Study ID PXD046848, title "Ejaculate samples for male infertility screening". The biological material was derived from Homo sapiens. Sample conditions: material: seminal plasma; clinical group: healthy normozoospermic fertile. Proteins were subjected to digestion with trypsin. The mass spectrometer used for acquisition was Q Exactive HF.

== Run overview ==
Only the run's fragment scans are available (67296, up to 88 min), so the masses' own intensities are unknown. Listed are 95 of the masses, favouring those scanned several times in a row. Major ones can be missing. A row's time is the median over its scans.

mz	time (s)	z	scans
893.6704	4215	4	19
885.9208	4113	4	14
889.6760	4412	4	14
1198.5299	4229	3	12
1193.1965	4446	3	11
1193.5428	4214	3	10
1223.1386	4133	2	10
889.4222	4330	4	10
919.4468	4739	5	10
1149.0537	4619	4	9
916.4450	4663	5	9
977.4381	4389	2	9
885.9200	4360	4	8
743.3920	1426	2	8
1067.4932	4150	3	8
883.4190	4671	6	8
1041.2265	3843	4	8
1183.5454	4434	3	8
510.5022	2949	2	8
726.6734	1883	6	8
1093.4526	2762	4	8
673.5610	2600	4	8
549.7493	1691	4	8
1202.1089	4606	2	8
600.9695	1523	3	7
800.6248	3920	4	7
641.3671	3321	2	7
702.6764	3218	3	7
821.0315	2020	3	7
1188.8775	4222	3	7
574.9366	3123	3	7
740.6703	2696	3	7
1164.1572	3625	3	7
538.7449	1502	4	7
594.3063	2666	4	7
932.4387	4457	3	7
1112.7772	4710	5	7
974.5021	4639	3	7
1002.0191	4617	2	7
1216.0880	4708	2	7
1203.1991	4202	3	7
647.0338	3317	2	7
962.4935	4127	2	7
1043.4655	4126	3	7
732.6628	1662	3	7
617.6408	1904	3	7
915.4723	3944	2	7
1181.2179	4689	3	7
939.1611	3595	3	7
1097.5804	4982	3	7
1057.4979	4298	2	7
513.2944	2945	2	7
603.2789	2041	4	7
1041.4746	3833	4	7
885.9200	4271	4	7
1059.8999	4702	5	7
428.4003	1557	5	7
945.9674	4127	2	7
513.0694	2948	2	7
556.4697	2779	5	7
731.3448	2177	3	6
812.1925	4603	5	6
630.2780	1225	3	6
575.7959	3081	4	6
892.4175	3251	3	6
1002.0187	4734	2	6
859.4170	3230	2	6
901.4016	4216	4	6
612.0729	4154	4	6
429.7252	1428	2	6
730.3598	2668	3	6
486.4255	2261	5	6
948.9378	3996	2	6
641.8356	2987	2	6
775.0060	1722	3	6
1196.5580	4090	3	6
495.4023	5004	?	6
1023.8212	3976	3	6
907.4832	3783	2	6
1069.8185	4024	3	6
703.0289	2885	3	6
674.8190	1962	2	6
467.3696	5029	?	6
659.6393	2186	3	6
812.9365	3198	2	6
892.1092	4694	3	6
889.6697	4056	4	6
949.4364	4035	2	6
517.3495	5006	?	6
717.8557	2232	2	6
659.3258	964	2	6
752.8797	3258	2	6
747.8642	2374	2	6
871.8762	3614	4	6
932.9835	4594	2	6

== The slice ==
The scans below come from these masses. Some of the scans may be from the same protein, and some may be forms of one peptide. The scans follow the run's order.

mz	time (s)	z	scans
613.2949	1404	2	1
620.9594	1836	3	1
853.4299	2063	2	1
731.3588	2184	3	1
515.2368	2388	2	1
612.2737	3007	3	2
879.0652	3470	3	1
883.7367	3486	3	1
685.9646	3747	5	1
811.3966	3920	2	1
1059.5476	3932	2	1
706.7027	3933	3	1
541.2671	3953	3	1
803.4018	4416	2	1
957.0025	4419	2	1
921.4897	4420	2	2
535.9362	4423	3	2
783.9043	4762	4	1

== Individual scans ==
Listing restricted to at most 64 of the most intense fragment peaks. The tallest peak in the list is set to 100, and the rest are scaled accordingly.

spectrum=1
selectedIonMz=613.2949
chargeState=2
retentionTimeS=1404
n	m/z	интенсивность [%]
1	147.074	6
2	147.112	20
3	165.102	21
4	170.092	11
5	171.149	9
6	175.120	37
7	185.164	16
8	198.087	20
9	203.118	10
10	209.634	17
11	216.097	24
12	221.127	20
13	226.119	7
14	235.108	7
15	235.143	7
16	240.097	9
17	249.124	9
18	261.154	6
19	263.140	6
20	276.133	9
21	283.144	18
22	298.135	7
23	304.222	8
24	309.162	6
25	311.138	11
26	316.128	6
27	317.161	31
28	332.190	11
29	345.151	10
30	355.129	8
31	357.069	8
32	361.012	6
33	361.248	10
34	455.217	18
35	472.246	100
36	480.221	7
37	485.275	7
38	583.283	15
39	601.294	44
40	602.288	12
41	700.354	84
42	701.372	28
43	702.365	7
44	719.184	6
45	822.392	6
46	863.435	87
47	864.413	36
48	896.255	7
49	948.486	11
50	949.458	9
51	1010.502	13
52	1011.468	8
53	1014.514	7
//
Peaks accounted for: [(175.120, "y1 +R"), (472.246, "y4 +PAE"), (601.294, "y5 +E"), (700.354, "y6 +V"), (863.435, "y7 +Y"), (1010.502, "y8 +F"), (216.097, "b3 +GGT"), (455.217, "y4-NH3"), (583.283, "y5-H2O"), (198.087, "b3-H2O"), (345.151, "b4-H2O"), (221.127, "internal TF-CO"), (235.143, "internal YV-CO"), (249.124, "internal TF"), (263.140, "internal YV"), (283.144, "internal FY-CO"), (311.138, "internal FY")]
Call: GGTFYVEPAER (confident, 99%)
From: Disintegrin and metalloproteinase domain-containing protein 10 (ADAM10, O14672)

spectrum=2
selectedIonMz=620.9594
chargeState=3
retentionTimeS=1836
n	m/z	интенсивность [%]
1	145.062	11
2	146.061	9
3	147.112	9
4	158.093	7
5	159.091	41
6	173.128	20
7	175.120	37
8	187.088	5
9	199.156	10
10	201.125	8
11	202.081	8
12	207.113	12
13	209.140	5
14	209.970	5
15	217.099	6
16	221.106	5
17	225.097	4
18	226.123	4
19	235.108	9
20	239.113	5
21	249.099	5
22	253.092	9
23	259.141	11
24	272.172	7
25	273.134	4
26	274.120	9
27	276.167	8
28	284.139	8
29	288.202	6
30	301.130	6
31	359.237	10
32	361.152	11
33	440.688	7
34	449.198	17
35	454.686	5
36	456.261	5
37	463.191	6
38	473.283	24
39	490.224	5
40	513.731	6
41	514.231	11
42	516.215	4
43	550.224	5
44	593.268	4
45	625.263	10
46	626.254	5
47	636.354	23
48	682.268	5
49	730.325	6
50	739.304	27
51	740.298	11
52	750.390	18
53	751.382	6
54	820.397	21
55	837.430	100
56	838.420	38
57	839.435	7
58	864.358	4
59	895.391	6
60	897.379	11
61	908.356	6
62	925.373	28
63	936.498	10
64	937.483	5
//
Peaks accounted for: [(175.120, "y1 +R"), (288.202, "y2 +L"), (359.237, "y3 +A"), (473.283, "y4 +N"), (636.354, "y5 +Y"), (750.390, "y6 +N"), (837.430, "y7 +S"), (936.498, "y8 +V"), (145.062, "b2 +GS"), (625.263, "b6"), (739.304, "b7 +N"), (925.373, "b8 +W"), (463.191, "b8 2+"), (158.093, "y1-NH3"), (456.261, "y4-NH3"), (820.397, "y7-NH3"), (226.123, "b3-H2O"), (361.152, "b7-H2O 2+"), (908.356, "b8-NH3"), (454.686, "b8-NH3 2+"), (225.097, "internal DH-CO"), (253.092, "internal DH"), (273.134, "internal NW-CO"), (301.130, "internal NW"), (159.091, "Imm-W")]
Call: GSVDHENWVSNYNALR (confident, 99%)
From: Soluble calcium-activated nucleotidase 1 (CANT1, Q8WVQ1)

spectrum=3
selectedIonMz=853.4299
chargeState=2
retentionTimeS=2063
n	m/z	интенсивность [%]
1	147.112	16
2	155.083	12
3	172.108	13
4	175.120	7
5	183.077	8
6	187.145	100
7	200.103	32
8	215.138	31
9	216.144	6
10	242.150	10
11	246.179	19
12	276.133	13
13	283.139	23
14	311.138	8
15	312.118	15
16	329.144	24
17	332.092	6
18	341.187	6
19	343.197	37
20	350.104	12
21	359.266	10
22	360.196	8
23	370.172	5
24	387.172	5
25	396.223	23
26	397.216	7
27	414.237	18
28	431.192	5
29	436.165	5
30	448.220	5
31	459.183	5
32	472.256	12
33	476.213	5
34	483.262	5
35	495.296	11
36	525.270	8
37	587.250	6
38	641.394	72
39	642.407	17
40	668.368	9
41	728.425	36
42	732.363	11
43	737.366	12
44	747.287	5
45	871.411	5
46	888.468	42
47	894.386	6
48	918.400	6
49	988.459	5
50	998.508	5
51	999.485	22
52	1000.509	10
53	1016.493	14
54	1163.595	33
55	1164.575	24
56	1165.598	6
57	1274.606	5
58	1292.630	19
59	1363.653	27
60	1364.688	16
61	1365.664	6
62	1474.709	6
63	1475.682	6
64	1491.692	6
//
Peaks accounted for: [(147.112, "y1 +K"), (246.179, "y2 +V"), (359.266, "y3 +I"), (641.394, "y6 +PGQ"), (728.425, "y7 +S"), (888.468, "y8 +C[+57.0215]"), (1163.595, "y10 +FQ"), (1292.630, "y11 +E"), (1363.653, "y12 +A"), (215.138, "b2 +TI"), (343.197, "b3 +Q"), (414.237, "b4 +A"), (998.508, "y9-H2O"), (999.485, "y9-NH3"), (1274.606, "y11-H2O"), (1474.709, "y13-NH3"), (737.366, "y13-H2O 2+"), (396.223, "b4-H2O"), (525.270, "b5-H2O"), (187.145, "a2"), (172.108, "internal QA-CO"), (200.103, "internal QA"), (242.150, "internal IQ"), (276.133, "internal FQ"), (283.139, "internal PGQ"), (329.144, "internal QAE"), (370.172, "internal SPGQ"), (436.165, "internal FQC[+57.0215]"), (476.213, "internal QAEF")]
Call: TIQAEFQC[+57.0215]SPGQIVK (confident, 99%)
From: CCN family member 3 (CCN3, P48745)

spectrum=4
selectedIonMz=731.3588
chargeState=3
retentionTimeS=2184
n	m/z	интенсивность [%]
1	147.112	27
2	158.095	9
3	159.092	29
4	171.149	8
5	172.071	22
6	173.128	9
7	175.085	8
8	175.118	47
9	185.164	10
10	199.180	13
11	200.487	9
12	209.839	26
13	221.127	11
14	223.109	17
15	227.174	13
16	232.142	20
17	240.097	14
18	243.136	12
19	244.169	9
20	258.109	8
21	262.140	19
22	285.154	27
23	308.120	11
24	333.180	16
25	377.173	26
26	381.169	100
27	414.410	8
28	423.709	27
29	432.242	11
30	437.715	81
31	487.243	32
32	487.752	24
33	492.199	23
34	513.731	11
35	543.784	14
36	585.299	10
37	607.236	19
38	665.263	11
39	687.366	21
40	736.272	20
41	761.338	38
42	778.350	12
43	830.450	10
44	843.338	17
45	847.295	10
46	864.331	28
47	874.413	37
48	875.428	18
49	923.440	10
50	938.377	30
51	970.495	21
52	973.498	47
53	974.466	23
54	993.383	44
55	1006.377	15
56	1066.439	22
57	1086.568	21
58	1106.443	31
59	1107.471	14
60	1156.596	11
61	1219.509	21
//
Peaks accounted for: nothing assigned
Call: no reliable match

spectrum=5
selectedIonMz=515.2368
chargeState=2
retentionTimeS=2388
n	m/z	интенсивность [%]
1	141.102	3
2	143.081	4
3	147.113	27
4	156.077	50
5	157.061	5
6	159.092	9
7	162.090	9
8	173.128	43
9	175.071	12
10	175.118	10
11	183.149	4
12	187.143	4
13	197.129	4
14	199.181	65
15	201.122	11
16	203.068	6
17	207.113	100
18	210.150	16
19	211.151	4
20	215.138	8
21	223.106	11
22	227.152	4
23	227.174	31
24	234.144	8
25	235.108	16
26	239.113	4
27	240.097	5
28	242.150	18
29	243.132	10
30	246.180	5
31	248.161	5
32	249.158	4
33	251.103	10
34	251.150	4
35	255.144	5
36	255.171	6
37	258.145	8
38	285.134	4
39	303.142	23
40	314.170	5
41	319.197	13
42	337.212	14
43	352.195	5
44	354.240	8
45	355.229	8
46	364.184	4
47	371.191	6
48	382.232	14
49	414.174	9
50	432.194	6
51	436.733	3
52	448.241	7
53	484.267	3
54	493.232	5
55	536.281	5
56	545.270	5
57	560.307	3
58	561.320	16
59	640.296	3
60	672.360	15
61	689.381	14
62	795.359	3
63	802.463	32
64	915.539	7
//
Peaks accounted for: [(156.077, "y1 +H"), (303.142, "y2 +F"), (432.194, "y3 +E"), (545.270, "y4 +I"), (795.359, "y6 +SY"), (235.108, "b2 +SF"), (285.134, "y2-H2O"), (414.174, "y3-H2O"), (207.113, "a2"), (364.184, "internal SYI"), (493.232, "internal SYIE")]
Call: SFSYIEFH (confident, 98%)
From: Epididymal secretory protein E3-alpha (EDDM3A, Q14507)

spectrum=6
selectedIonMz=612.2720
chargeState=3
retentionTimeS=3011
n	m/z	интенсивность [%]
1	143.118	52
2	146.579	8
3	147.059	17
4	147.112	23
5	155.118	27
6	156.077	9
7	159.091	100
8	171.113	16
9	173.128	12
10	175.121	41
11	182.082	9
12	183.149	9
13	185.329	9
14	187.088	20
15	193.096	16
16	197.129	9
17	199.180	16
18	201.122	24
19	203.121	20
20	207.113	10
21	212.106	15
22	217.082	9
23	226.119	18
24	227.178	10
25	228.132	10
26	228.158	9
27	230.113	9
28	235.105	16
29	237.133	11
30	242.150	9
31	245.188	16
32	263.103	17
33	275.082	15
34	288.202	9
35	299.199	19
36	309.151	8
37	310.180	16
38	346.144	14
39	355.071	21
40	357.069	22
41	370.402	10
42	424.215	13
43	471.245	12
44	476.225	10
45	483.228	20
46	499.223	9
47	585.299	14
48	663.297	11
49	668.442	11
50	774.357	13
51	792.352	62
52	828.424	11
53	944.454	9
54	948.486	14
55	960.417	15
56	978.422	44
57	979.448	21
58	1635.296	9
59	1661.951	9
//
Peaks accounted for: nothing assigned
Call: no reliable match

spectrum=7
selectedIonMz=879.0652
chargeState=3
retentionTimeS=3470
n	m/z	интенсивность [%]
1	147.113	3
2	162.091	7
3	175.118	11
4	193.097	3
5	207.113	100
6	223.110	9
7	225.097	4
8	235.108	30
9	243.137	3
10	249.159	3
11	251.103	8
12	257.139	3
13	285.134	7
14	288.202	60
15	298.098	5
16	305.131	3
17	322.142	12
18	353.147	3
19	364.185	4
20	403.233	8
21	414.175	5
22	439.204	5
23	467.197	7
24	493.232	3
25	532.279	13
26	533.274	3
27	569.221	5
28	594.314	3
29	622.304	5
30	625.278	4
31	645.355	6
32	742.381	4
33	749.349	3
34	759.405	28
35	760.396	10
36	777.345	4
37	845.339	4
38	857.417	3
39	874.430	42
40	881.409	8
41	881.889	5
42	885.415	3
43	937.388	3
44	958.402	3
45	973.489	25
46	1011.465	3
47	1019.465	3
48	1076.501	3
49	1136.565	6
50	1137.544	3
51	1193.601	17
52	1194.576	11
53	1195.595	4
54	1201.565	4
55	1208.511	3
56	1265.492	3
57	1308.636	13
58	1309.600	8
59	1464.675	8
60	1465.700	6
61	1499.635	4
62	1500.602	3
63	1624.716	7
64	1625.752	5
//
Peaks accounted for: [(175.118, "y1 +R"), (288.202, "y2 +L"), (403.233, "y3 +D"), (532.279, "y4 +E"), (645.355, "y5 +I"), (759.405, "y6 +N"), (874.430, "y7 +D"), (973.489, "y8 +V"), (1136.565, "y9 +Y"), (1193.601, "y10 +G"), (1308.636, "y11 +D"), (1464.675, "y13 +GV"), (1624.716, "y14 +C[+57.0215]"), (881.409, "y15 2+ +H"), (1019.465, "y17 2+ +EF"), (235.108, "b2 +SF"), (322.142, "b3 +S"), (1011.465, "b8"), (1499.635, "b13"), (742.381, "y6-NH3"), (857.417, "y7-NH3"), (467.197, "b4-H2O"), (1309.600, "b11-H2O"), (207.113, "a2"), (223.110, "internal SY-CO"), (243.137, "internal IE"), (251.103, "internal SY"), (257.139, "internal FH-CO"), (285.134, "internal FH"), (298.098, "internal HC[+57.0215]"), (493.232, "internal SYIE")]
Call: SFSYIEFHC[+57.0215]GVDGYVDNIEDLR (confident, 99%)
From: Epididymal secretory protein E3-alpha (EDDM3A, Q14507)

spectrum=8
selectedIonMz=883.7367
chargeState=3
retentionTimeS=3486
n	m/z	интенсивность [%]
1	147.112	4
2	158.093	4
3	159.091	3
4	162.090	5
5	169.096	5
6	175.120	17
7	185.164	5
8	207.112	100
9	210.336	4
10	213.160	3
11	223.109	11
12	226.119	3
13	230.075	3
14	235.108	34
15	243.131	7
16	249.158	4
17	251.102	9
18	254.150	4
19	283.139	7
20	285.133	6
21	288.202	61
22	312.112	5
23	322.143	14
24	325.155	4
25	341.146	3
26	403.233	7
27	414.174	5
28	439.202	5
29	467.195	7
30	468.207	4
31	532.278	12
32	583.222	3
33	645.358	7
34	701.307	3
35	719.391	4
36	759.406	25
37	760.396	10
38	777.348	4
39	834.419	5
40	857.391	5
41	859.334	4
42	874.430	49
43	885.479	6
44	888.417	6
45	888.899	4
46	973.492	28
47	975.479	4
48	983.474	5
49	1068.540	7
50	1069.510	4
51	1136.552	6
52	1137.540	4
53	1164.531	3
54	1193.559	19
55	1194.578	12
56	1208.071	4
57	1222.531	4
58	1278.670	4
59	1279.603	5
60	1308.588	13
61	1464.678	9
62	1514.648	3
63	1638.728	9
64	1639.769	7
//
Relative to scan 7, this peptide measures about 14.01 Da heavier. Shared peaks include scan 7's y3, y4, y5, y6, y7, y8, y9 and y13. Shifted by that mass, divided by the ion's charge: that scan's y14 to 1638.728, y15 2+ to 888.417.
Peaks accounted for: [(175.120, "y1 +R"), (288.202, "y2 +L"), (403.233, "y3 +D"), (532.278, "y4 +E"), (645.358, "y5 +I"), (759.406, "y6 +N"), (874.430, "y7 +D"), (973.492, "y8 +V"), (1136.552, "y9 +Y"), (1193.559, "y10 +G"), (1308.588, "y11 +D"), (1464.678, "y13 +GV"), (1638.728, "y14 +C[+71.0371]"), (888.417, "y15 2+ +H"), (1164.531, "y19 2+"), (1208.071, "y20 2+ +S"), (235.108, "b2 +SF"), (322.143, "b3 +S"), (158.093, "y1-NH3"), (857.391, "y7-NH3"), (467.195, "b4-H2O"), (207.112, "a2"), (223.109, "internal SY-CO"), (230.075, "internal DN"), (251.102, "internal SY"), (285.133, "internal FH"), (312.112, "internal HC[+71.0371]"), (468.207, "internal HC[+71.0371]GV")]
Call: SFSYIEFHC[+71.0371]GVDGYVDNIEDLR (fairly confident, 85%)
From: Epididymal secretory protein E3-alpha (EDDM3A, Q14507)

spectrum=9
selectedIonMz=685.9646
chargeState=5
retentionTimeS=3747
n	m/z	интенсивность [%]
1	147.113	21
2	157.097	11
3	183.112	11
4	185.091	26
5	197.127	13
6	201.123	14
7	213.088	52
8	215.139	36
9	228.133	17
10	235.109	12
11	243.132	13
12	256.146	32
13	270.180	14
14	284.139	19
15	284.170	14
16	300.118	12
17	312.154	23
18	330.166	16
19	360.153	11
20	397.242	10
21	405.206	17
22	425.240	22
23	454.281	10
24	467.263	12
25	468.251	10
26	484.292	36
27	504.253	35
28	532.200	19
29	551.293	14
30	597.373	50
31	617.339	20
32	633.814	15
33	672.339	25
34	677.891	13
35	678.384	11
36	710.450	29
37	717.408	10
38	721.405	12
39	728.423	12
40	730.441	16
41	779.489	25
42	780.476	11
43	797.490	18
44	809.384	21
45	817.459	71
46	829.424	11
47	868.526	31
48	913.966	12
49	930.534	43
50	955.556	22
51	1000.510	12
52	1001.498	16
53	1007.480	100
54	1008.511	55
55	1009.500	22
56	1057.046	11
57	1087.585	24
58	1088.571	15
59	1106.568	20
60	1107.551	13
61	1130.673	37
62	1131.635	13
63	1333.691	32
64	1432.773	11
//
Peaks accounted for: [(147.113, "y1 +K"), (468.251, "y4 +SSF"), (672.339, "y6 +GF"), (809.384, "y7 +H"), (405.206, "y7 2+"), (1007.480, "y9 +PT"), (504.253, "y9 2+"), (1106.568, "y10 +V"), (1333.691, "y13 +GAV"), (1432.773, "y14 +V"), (913.966, "y18 2+"), (484.292, "b5"), (597.373, "b6 +L"), (710.450, "b7 +L"), (797.490, "b8 +S"), (868.526, "b9 +A"), (955.556, "b10 +S"), (1088.571, "y10-H2O"), (467.263, "b5-NH3"), (779.489, "b8-H2O"), (780.476, "b8-NH3"), (228.133, "internal VGA"), (270.180, "internal AVV"), (300.118, "internal SPD"), (397.242, "internal VVPT")]
Call: KGANLLLSASPDFGDIAVSHVGAVVPTHGFSSFK (fairly confident, 90%)
From: Soluble calcium-activated nucleotidase 1 (CANT1, Q8WVQ1)

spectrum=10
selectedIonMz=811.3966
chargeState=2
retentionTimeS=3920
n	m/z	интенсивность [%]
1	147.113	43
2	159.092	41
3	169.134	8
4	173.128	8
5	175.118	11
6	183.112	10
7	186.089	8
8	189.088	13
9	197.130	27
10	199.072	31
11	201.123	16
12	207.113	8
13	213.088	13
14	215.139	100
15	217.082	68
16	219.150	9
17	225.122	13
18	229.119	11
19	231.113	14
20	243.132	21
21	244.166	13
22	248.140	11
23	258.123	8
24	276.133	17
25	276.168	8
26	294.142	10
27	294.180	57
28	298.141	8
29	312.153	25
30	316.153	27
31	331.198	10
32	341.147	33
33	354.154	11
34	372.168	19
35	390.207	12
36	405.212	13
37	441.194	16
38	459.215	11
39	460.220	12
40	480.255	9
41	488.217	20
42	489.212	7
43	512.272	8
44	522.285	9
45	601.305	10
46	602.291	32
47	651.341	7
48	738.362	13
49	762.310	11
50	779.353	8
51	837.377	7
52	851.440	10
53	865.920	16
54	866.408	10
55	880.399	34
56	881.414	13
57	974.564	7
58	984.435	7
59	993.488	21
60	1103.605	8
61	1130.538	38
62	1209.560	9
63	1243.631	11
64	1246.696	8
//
Peaks accounted for: [(147.113, "y1 +K"), (294.180, "y2 +F"), (480.255, "y3 +W"), (1103.605, "y8"), (372.168, "b3 +SFH"), (779.353, "b6 +M[+15.9949]FI"), (354.154, "b3-H2O"), (207.113, "a2"), (159.092, "Imm-W")]
Call: SFHM[+15.9949]FIYSLWFK (confident, 99%)
From: Epididymal secretory protein E3-alpha (EDDM3A, Q14507)

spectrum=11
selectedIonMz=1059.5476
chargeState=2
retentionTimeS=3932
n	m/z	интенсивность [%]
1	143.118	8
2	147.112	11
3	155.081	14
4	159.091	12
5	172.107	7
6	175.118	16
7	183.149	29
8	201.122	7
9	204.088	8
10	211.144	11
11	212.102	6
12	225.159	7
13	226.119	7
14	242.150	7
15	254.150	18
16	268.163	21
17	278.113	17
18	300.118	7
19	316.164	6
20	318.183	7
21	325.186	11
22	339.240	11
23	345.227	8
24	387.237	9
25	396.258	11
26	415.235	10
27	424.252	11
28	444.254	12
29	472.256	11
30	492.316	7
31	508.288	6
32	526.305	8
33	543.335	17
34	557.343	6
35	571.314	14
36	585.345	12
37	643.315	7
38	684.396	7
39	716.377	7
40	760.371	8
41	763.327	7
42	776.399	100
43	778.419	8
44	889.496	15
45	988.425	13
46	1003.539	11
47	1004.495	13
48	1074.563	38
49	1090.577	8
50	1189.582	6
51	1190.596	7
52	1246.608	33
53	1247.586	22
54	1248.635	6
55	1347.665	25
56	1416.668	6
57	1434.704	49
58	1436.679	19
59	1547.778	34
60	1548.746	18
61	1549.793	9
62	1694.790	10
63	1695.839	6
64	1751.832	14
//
Peaks accounted for: [(175.118, "y1 +R"), (345.227, "y3 +GL"), (508.288, "y4 +Y"), (776.399, "y7 +PGN"), (889.496, "y8 +L"), (1003.539, "y9 +N"), (1074.563, "y10 +A"), (1189.582, "y11 +D"), (1246.608, "y12 +G"), (1347.665, "y13 +T"), (1434.704, "y14 +S"), (1547.778, "y15 +L"), (254.150, "b3 +VGP"), (424.252, "b5 +LG"), (571.314, "b6 +F"), (684.396, "b7 +L"), (1416.668, "y14-H2O"), (396.258, "a5"), (155.081, "internal GP"), (183.149, "internal PL-CO"), (201.122, "internal LS"), (211.144, "internal PL"), (268.163, "internal GPL"), (278.113, "internal NY"), (318.183, "internal LGF"), (325.186, "internal NLP"), (415.235, "internal PLGF"), (1190.596, "y11 iso1")]
Call: VGPLGFLSTGDANLPGNYGLR (confident, 99%)
From: Bile salt-activated lipase (CEL, P19835)

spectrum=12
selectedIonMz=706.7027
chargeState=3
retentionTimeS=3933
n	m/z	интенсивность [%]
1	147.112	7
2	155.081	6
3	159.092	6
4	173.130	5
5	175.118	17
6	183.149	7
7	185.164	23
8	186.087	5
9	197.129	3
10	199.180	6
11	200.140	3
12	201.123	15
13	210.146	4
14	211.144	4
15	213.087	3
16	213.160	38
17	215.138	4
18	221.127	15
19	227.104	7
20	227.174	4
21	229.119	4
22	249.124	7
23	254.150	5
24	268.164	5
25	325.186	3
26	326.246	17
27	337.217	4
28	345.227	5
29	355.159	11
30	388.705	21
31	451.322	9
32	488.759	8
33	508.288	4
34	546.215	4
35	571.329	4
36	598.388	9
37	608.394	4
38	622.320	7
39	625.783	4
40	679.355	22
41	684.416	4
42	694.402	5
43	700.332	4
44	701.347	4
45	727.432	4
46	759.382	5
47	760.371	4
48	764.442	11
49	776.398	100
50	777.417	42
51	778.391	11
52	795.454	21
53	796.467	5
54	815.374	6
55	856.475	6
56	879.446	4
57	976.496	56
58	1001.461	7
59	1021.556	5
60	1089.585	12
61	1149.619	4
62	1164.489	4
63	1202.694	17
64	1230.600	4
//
Same neutral mass as scan 11, at another charge and at about the same time. The peaks in common include scan 11's b3, y1, y3, y4 and y7.
Peaks accounted for: [(175.118, "y1 +R"), (345.227, "y3 +GL"), (508.288, "y4 +Y"), (622.320, "y5 +N"), (679.355, "y6 +G"), (776.398, "y7 +P"), (388.705, "y7 2+"), (254.150, "b3 +VGP"), (571.329, "b6 +LGF"), (684.416, "b7 +L"), (759.382, "y7-NH3"), (268.164, "internal GPL"), (325.186, "internal NLP")]
Call: VGPLGFLSTGDANLPGNYGLR (fairly confident, 90%)
From: Bile salt-activated lipase (CEL, P19835)

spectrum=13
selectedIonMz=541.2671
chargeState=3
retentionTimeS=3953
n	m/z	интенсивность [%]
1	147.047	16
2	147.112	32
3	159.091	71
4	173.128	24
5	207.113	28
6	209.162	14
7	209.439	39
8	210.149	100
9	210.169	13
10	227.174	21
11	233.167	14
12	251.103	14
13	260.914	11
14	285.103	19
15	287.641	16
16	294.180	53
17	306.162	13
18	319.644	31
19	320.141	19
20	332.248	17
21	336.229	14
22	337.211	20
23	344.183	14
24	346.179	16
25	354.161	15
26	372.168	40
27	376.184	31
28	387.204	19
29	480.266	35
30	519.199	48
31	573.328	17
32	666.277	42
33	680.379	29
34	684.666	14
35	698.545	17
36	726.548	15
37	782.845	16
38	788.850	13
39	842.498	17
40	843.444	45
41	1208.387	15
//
Same neutral mass as scan 10, in a different charge state. Recurring here: that scan's b3, y1, y2 and y3.
Peaks accounted for: [(147.112, "y1 +K"), (294.180, "y2 +F"), (480.266, "y3 +W"), (680.379, "y5 +SL"), (843.444, "y6 +Y"), (372.168, "b3 +SFH"), (519.199, "b4 +M[+15.9949]"), (666.277, "b5 +F"), (354.161, "b3-H2O"), (251.103, "b4-H2O 2+"), (207.113, "a2"), (285.103, "internal HM[+15.9949]"), (387.204, "internal SLW"), (159.091, "Imm-W")]
Call: SFHM[+15.9949]FIYSLWFK (confident, 99%)
From: Epididymal secretory protein E3-alpha (EDDM3A, Q14507)

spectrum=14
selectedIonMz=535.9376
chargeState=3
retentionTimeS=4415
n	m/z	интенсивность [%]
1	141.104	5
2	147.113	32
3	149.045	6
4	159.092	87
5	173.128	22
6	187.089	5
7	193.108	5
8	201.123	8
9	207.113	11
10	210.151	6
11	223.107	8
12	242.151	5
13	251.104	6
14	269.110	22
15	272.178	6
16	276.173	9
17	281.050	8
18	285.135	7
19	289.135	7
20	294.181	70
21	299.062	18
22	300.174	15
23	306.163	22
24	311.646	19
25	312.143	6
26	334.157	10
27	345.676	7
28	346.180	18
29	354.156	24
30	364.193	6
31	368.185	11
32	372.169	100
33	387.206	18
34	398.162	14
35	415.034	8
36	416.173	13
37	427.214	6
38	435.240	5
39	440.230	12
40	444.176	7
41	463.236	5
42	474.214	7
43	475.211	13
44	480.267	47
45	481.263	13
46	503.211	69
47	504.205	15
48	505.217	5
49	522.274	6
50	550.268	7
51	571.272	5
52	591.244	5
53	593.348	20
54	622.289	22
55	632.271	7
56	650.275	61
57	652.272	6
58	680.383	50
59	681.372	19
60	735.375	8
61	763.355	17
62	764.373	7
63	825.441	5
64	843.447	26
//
Compared with scan 10, this peptide measures about 15.99 Da lighter. Recurring here: that scan's b3, y1 and y2. Moved by the same mass: scan 10's b6 to 763.355.
Peaks accounted for: [(147.113, "y1 +K"), (294.181, "y2 +F"), (480.267, "y3 +W"), (593.348, "y4 +L"), (680.383, "y5 +S"), (843.447, "y6 +Y"), (372.169, "b3 +SFH"), (503.211, "b4 +M"), (650.275, "b5 +F"), (763.355, "b6 +I"), (276.173, "y2-H2O"), (463.236, "y3-NH3"), (825.441, "y6-H2O"), (354.156, "b3-H2O"), (632.271, "b5-H2O"), (207.113, "a2"), (173.128, "internal SL-CO"), (201.123, "internal SL"), (251.104, "internal YS"), (269.110, "internal HM"), (272.178, "internal LW-CO"), (285.135, "internal FH"), (300.174, "internal LW"), (306.163, "internal WF-CO"), (334.157, "internal WF"), (387.206, "internal SLW"), (550.268, "internal YSLW"), (159.092, "Imm-W")]
Call: SFHMFIYSLWFK (confident, 99%)
From: Epididymal secretory protein E3-alpha (EDDM3A, Q14507)

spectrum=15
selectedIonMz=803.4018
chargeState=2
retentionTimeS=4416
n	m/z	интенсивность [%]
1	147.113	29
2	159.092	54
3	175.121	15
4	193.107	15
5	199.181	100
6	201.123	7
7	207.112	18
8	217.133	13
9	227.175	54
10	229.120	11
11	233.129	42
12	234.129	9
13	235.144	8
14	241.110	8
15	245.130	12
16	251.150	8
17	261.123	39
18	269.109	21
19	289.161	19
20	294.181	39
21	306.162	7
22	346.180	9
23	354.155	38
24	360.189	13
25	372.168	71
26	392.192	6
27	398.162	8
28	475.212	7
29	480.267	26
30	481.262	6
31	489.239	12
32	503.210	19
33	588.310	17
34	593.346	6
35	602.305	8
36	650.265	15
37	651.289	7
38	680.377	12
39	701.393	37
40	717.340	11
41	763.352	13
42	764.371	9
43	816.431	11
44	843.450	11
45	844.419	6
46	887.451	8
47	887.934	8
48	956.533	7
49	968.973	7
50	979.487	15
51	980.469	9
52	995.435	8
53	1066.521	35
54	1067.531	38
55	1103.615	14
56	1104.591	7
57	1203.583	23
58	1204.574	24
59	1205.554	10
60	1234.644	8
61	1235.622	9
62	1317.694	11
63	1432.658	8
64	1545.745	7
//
The same neutral mass as scan 14, in a different charge state and at about the same time. The peaks in common include scan 14's b5, b6, y1, y2, y3, y4, y5 and y6.
Peaks accounted for: [(147.113, "y1 +K"), (294.181, "y2 +F"), (480.267, "y3 +W"), (593.346, "y4 +L"), (680.377, "y5 +S"), (843.450, "y6 +Y"), (956.533, "y7 +I"), (1234.644, "y9 +MF"), (372.168, "b3 +SFH"), (503.210, "b4 +M"), (650.265, "b5 +F"), (763.352, "b6 +I"), (354.155, "b3-H2O"), (995.435, "b8-H2O"), (207.112, "a2"), (475.212, "a4"), (159.092, "Imm-W")]
Call: SFHMFIYSLWFK (confident, 99%)
From: Epididymal secretory protein E3-alpha (EDDM3A, Q14507)
Probably mixed in: LIFPYVELDLHSYDLGIENR, 3+, precursor 802.75. Ions: y1 175.121, b2 227.175, y2 289.161, y5 588.310, y6 701.393, y8 979.487, y9 1066.521, y10 1203.583

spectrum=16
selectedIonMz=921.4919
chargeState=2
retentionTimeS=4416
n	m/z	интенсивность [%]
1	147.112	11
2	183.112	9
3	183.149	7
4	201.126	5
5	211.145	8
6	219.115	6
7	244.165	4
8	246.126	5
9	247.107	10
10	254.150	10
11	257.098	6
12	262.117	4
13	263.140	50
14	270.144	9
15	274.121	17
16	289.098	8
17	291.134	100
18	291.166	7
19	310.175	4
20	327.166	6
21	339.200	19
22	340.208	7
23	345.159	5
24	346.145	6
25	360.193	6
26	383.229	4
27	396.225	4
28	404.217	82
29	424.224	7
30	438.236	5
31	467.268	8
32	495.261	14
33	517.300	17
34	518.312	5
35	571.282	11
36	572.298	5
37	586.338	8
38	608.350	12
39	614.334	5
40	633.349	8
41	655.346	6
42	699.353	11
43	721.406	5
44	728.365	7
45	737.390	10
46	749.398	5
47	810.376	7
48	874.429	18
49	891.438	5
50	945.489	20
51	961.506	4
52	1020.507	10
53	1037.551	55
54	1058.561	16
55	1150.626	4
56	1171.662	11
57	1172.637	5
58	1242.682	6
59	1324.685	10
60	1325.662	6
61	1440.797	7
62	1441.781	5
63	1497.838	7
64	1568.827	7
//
Peaks accounted for: [(147.112, "y1 +K"), (291.166, "y3 +GS"), (438.236, "y4 +F"), (495.261, "y5 +G"), (608.350, "y6 +I"), (737.390, "y7 +E"), (874.429, "y8 +H"), (945.489, "y9 +A"), (1058.561, "y10 +L"), (1171.662, "y11 +L"), (586.338, "y11 2+"), (1242.682, "y12 +A"), (1440.797, "y14 +PT"), (749.398, "y15 2+ +G"), (1568.827, "y16 +A"), (274.121, "b2 +IC[+57.0215]"), (345.159, "b3 +A"), (246.126, "a2"), (262.117, "internal GFG"), (270.144, "internal PTA"), (289.098, "internal C[+57.0215]AG"), (327.166, "internal AGPT"), (383.229, "internal PTAL")]
Call: IC[+57.0215]AGPTALLAHEIGFGSK (fairly confident, 90%)
From: Parkinson disease protein 7 (PARK7, Q99497)

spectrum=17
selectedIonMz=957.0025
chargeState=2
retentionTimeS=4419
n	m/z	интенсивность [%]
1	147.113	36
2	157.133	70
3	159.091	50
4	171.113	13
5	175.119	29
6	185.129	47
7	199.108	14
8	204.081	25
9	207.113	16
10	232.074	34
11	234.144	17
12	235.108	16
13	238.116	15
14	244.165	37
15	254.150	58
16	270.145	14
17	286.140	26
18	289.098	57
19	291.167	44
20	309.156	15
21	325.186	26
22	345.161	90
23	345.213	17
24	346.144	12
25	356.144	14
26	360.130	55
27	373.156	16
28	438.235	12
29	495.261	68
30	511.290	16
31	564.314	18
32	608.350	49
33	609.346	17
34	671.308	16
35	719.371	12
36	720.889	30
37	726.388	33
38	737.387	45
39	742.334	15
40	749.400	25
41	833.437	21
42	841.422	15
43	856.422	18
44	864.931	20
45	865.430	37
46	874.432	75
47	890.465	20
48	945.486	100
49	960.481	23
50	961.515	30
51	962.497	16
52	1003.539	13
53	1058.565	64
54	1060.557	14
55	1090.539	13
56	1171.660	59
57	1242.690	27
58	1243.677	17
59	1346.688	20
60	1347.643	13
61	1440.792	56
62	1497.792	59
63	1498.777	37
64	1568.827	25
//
Relative to scan 16, the neutral mass is about 71.02 Da heavier. The peaks in common include that scan's y8, y9, y10, y11, y12, y14, y15 2+ and y16.
Peaks accounted for: [(147.113, "y1 +K"), (234.144, "y2 +S"), (291.167, "y3 +G"), (438.235, "y4 +F"), (495.261, "y5 +G"), (608.350, "y6 +I"), (737.387, "y7 +E"), (874.432, "y8 +H"), (945.486, "y9 +A"), (1058.565, "y10 +L"), (1171.660, "y11 +L"), (1242.690, "y12 +A"), (1440.792, "y14 +PT"), (720.889, "y14 2+"), (1497.792, "y15 +G"), (749.400, "y15 2+"), (1568.827, "y16 +A"), (864.931, "y17 2+ +C[+57.0215]"), (185.129, "b2 +AI"), (345.161, "b3 +C[+57.0215]"), (671.308, "b7"), (719.371, "y7-H2O"), (856.422, "y8-H2O"), (157.133, "a2"), (171.113, "internal IG"), (199.108, "internal PT"), (204.081, "internal C[+57.0215]A-CO"), (232.074, "internal C[+57.0215]A"), (270.145, "internal PTA"), (289.098, "internal C[+57.0215]AG"), (865.430, "y17 2+ iso1")]
Call: AIC[+57.0215]AGPTALLAHEIGFGSK (confident, 99%)
From: Parkinson disease protein 7 (PARK7, Q99497)

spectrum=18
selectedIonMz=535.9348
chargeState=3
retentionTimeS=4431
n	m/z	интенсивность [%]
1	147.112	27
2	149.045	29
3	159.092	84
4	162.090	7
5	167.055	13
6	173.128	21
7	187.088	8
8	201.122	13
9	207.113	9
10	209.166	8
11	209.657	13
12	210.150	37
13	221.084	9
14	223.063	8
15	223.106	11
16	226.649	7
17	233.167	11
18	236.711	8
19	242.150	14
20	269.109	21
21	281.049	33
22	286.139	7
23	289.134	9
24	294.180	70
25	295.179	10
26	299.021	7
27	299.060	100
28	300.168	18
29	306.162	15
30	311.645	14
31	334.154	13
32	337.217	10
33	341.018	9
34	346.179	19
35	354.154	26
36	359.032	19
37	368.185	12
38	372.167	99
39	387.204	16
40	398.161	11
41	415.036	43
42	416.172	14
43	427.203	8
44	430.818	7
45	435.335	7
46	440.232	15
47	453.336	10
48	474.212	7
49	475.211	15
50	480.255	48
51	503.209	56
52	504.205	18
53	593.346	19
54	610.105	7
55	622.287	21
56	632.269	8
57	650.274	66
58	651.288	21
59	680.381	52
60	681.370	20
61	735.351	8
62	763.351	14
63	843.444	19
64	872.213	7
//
The same neutral mass as scan 15, in a different charge state and at about the same time. The peaks in common include scan 15's b5, b6, y1, y2, y3, y4, y5 and y6.
Peaks accounted for: [(147.112, "y1 +K"), (294.180, "y2 +F"), (480.255, "y3 +W"), (593.346, "y4 +L"), (680.381, "y5 +S"), (843.444, "y6 +Y"), (372.167, "b3 +SFH"), (503.209, "b4 +M"), (650.274, "b5 +F"), (763.351, "b6 +I"), (354.154, "b3-H2O"), (632.269, "b5-H2O"), (207.113, "a2"), (475.211, "a4"), (173.128, "internal SL-CO"), (201.122, "internal SL"), (269.109, "internal HM"), (300.168, "internal LW"), (306.162, "internal WF-CO"), (334.154, "internal WF"), (387.204, "internal SLW"), (416.172, "internal FHM"), (159.092, "Imm-W")]
Call: SFHMFIYSLWFK (confident, 99%)
From: Epididymal secretory protein E3-alpha (EDDM3A, Q14507)

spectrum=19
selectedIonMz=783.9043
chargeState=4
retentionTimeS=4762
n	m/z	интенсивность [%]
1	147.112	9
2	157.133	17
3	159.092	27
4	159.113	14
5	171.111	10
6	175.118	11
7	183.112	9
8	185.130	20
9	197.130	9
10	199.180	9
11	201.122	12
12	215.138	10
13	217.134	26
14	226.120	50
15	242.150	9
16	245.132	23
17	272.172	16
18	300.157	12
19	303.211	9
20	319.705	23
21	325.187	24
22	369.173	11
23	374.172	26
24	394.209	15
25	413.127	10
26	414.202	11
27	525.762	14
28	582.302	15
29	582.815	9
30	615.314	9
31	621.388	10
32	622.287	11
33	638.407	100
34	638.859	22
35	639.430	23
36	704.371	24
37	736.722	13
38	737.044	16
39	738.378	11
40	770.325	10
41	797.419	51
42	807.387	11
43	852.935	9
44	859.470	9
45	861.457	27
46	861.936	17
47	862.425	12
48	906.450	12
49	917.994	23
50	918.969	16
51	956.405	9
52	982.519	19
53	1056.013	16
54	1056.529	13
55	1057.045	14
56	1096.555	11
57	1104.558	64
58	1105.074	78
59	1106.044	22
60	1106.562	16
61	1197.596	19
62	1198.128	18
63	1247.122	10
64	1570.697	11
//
Peaks accounted for: [(175.118, "y1 +R"), (272.172, "y2 +P"), (638.407, "y5 +PLR"), (319.705, "y5 2+"), (525.762, "y8 2+ +HC[+57.0215]D"), (582.302, "y9 2+ +I"), (638.859, "y10 2+ +L"), (704.371, "y11 2+ +M"), (797.419, "y12 2+ +W"), (861.457, "y13 2+ +Q"), (917.994, "y14 2+ +L"), (982.519, "y15 2+ +E"), (1104.558, "y17 2+ +PF"), (736.722, "y17 3+"), (1197.596, "y19 2+ +SV"), (185.130, "b2 +LA"), (300.157, "b3 +D"), (414.202, "b4 +N"), (738.378, "b7 +PQV"), (621.388, "y5-NH3"), (852.935, "y13-NH3 2+"), (622.287, "b6-NH3"), (807.387, "b8-H2O"), (157.133, "a2"), (197.130, "internal VP"), (226.120, "internal PQ"), (242.150, "internal LQ"), (245.132, "internal ML"), (325.187, "internal PQV"), (374.172, "internal PFE"), (413.127, "internal HC[+57.0215]D"), (615.314, "internal PFELQ"), (159.092, "Imm-W")]
Call: LADNPQVSVPFELQWMLIHC[+57.0215]DPLRPR selected as M+1 (confident, 98%)
From: Collagen alpha-1(IX) chain (COL9A1, P20849)

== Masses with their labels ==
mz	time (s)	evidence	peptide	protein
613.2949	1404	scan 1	GGTFYVEPAER	ADAM10
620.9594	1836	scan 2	GSVDHENWVSNYNALR	CANT1
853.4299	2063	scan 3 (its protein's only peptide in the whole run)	TIQAEFQC[+57.0215]SPGQIVK	CCN3 (rests on one peptide)
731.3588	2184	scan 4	unknown	-
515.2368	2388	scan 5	SFSYIEFH	EDDM3A
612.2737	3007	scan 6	unknown	-
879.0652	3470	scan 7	SFSYIEFHC[+57.0215]GVDGYVDNIEDLR	EDDM3A
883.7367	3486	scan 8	SFSYIEFHC[+71.0371]GVDGYVDNIEDLR	EDDM3A
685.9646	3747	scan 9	KGANLLLSASPDFGDIAVSHVGAVVPTHGFSSFK	CANT1
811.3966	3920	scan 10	SFHM[+15.9949]FIYSLWFK	EDDM3A
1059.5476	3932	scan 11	VGPLGFLSTGDANLPGNYGLR	CEL
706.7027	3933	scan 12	VGPLGFLSTGDANLPGNYGLR	CEL
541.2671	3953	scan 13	SFHM[+15.9949]FIYSLWFK	EDDM3A
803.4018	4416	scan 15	SFHMFIYSLWFK	EDDM3A
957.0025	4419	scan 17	AIC[+57.0215]AGPTALLAHEIGFGSK	PARK7
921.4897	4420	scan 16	IC[+57.0215]AGPTALLAHEIGFGSK	PARK7
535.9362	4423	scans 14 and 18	SFHMFIYSLWFK	EDDM3A
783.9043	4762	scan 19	LADNPQVSVPFELQWMLIHC[+57.0215]DPLRPR selected as M+1	COL9A1

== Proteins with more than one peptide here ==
- Scans 2 and 9: 2 peptides of Soluble calcium-activated nucleotidase 1 (CANT1, Q8WVQ1). These scans cover residues 255-270 and 315-348 of its 401 residues.
- Scans 5, 7, 8, 10, 13, 14, 15 and 18: 3 peptides of Epididymal secretory protein E3-alpha (EDDM3A, Q14507). These scans cover residues 64-75 and 119-140 of its 147 residues.
- Scans 16 and 17: 2 peptides of Parkinson disease protein 7 (PARK7, Q99497). These scans cover residues 104-122 of its 189 residues.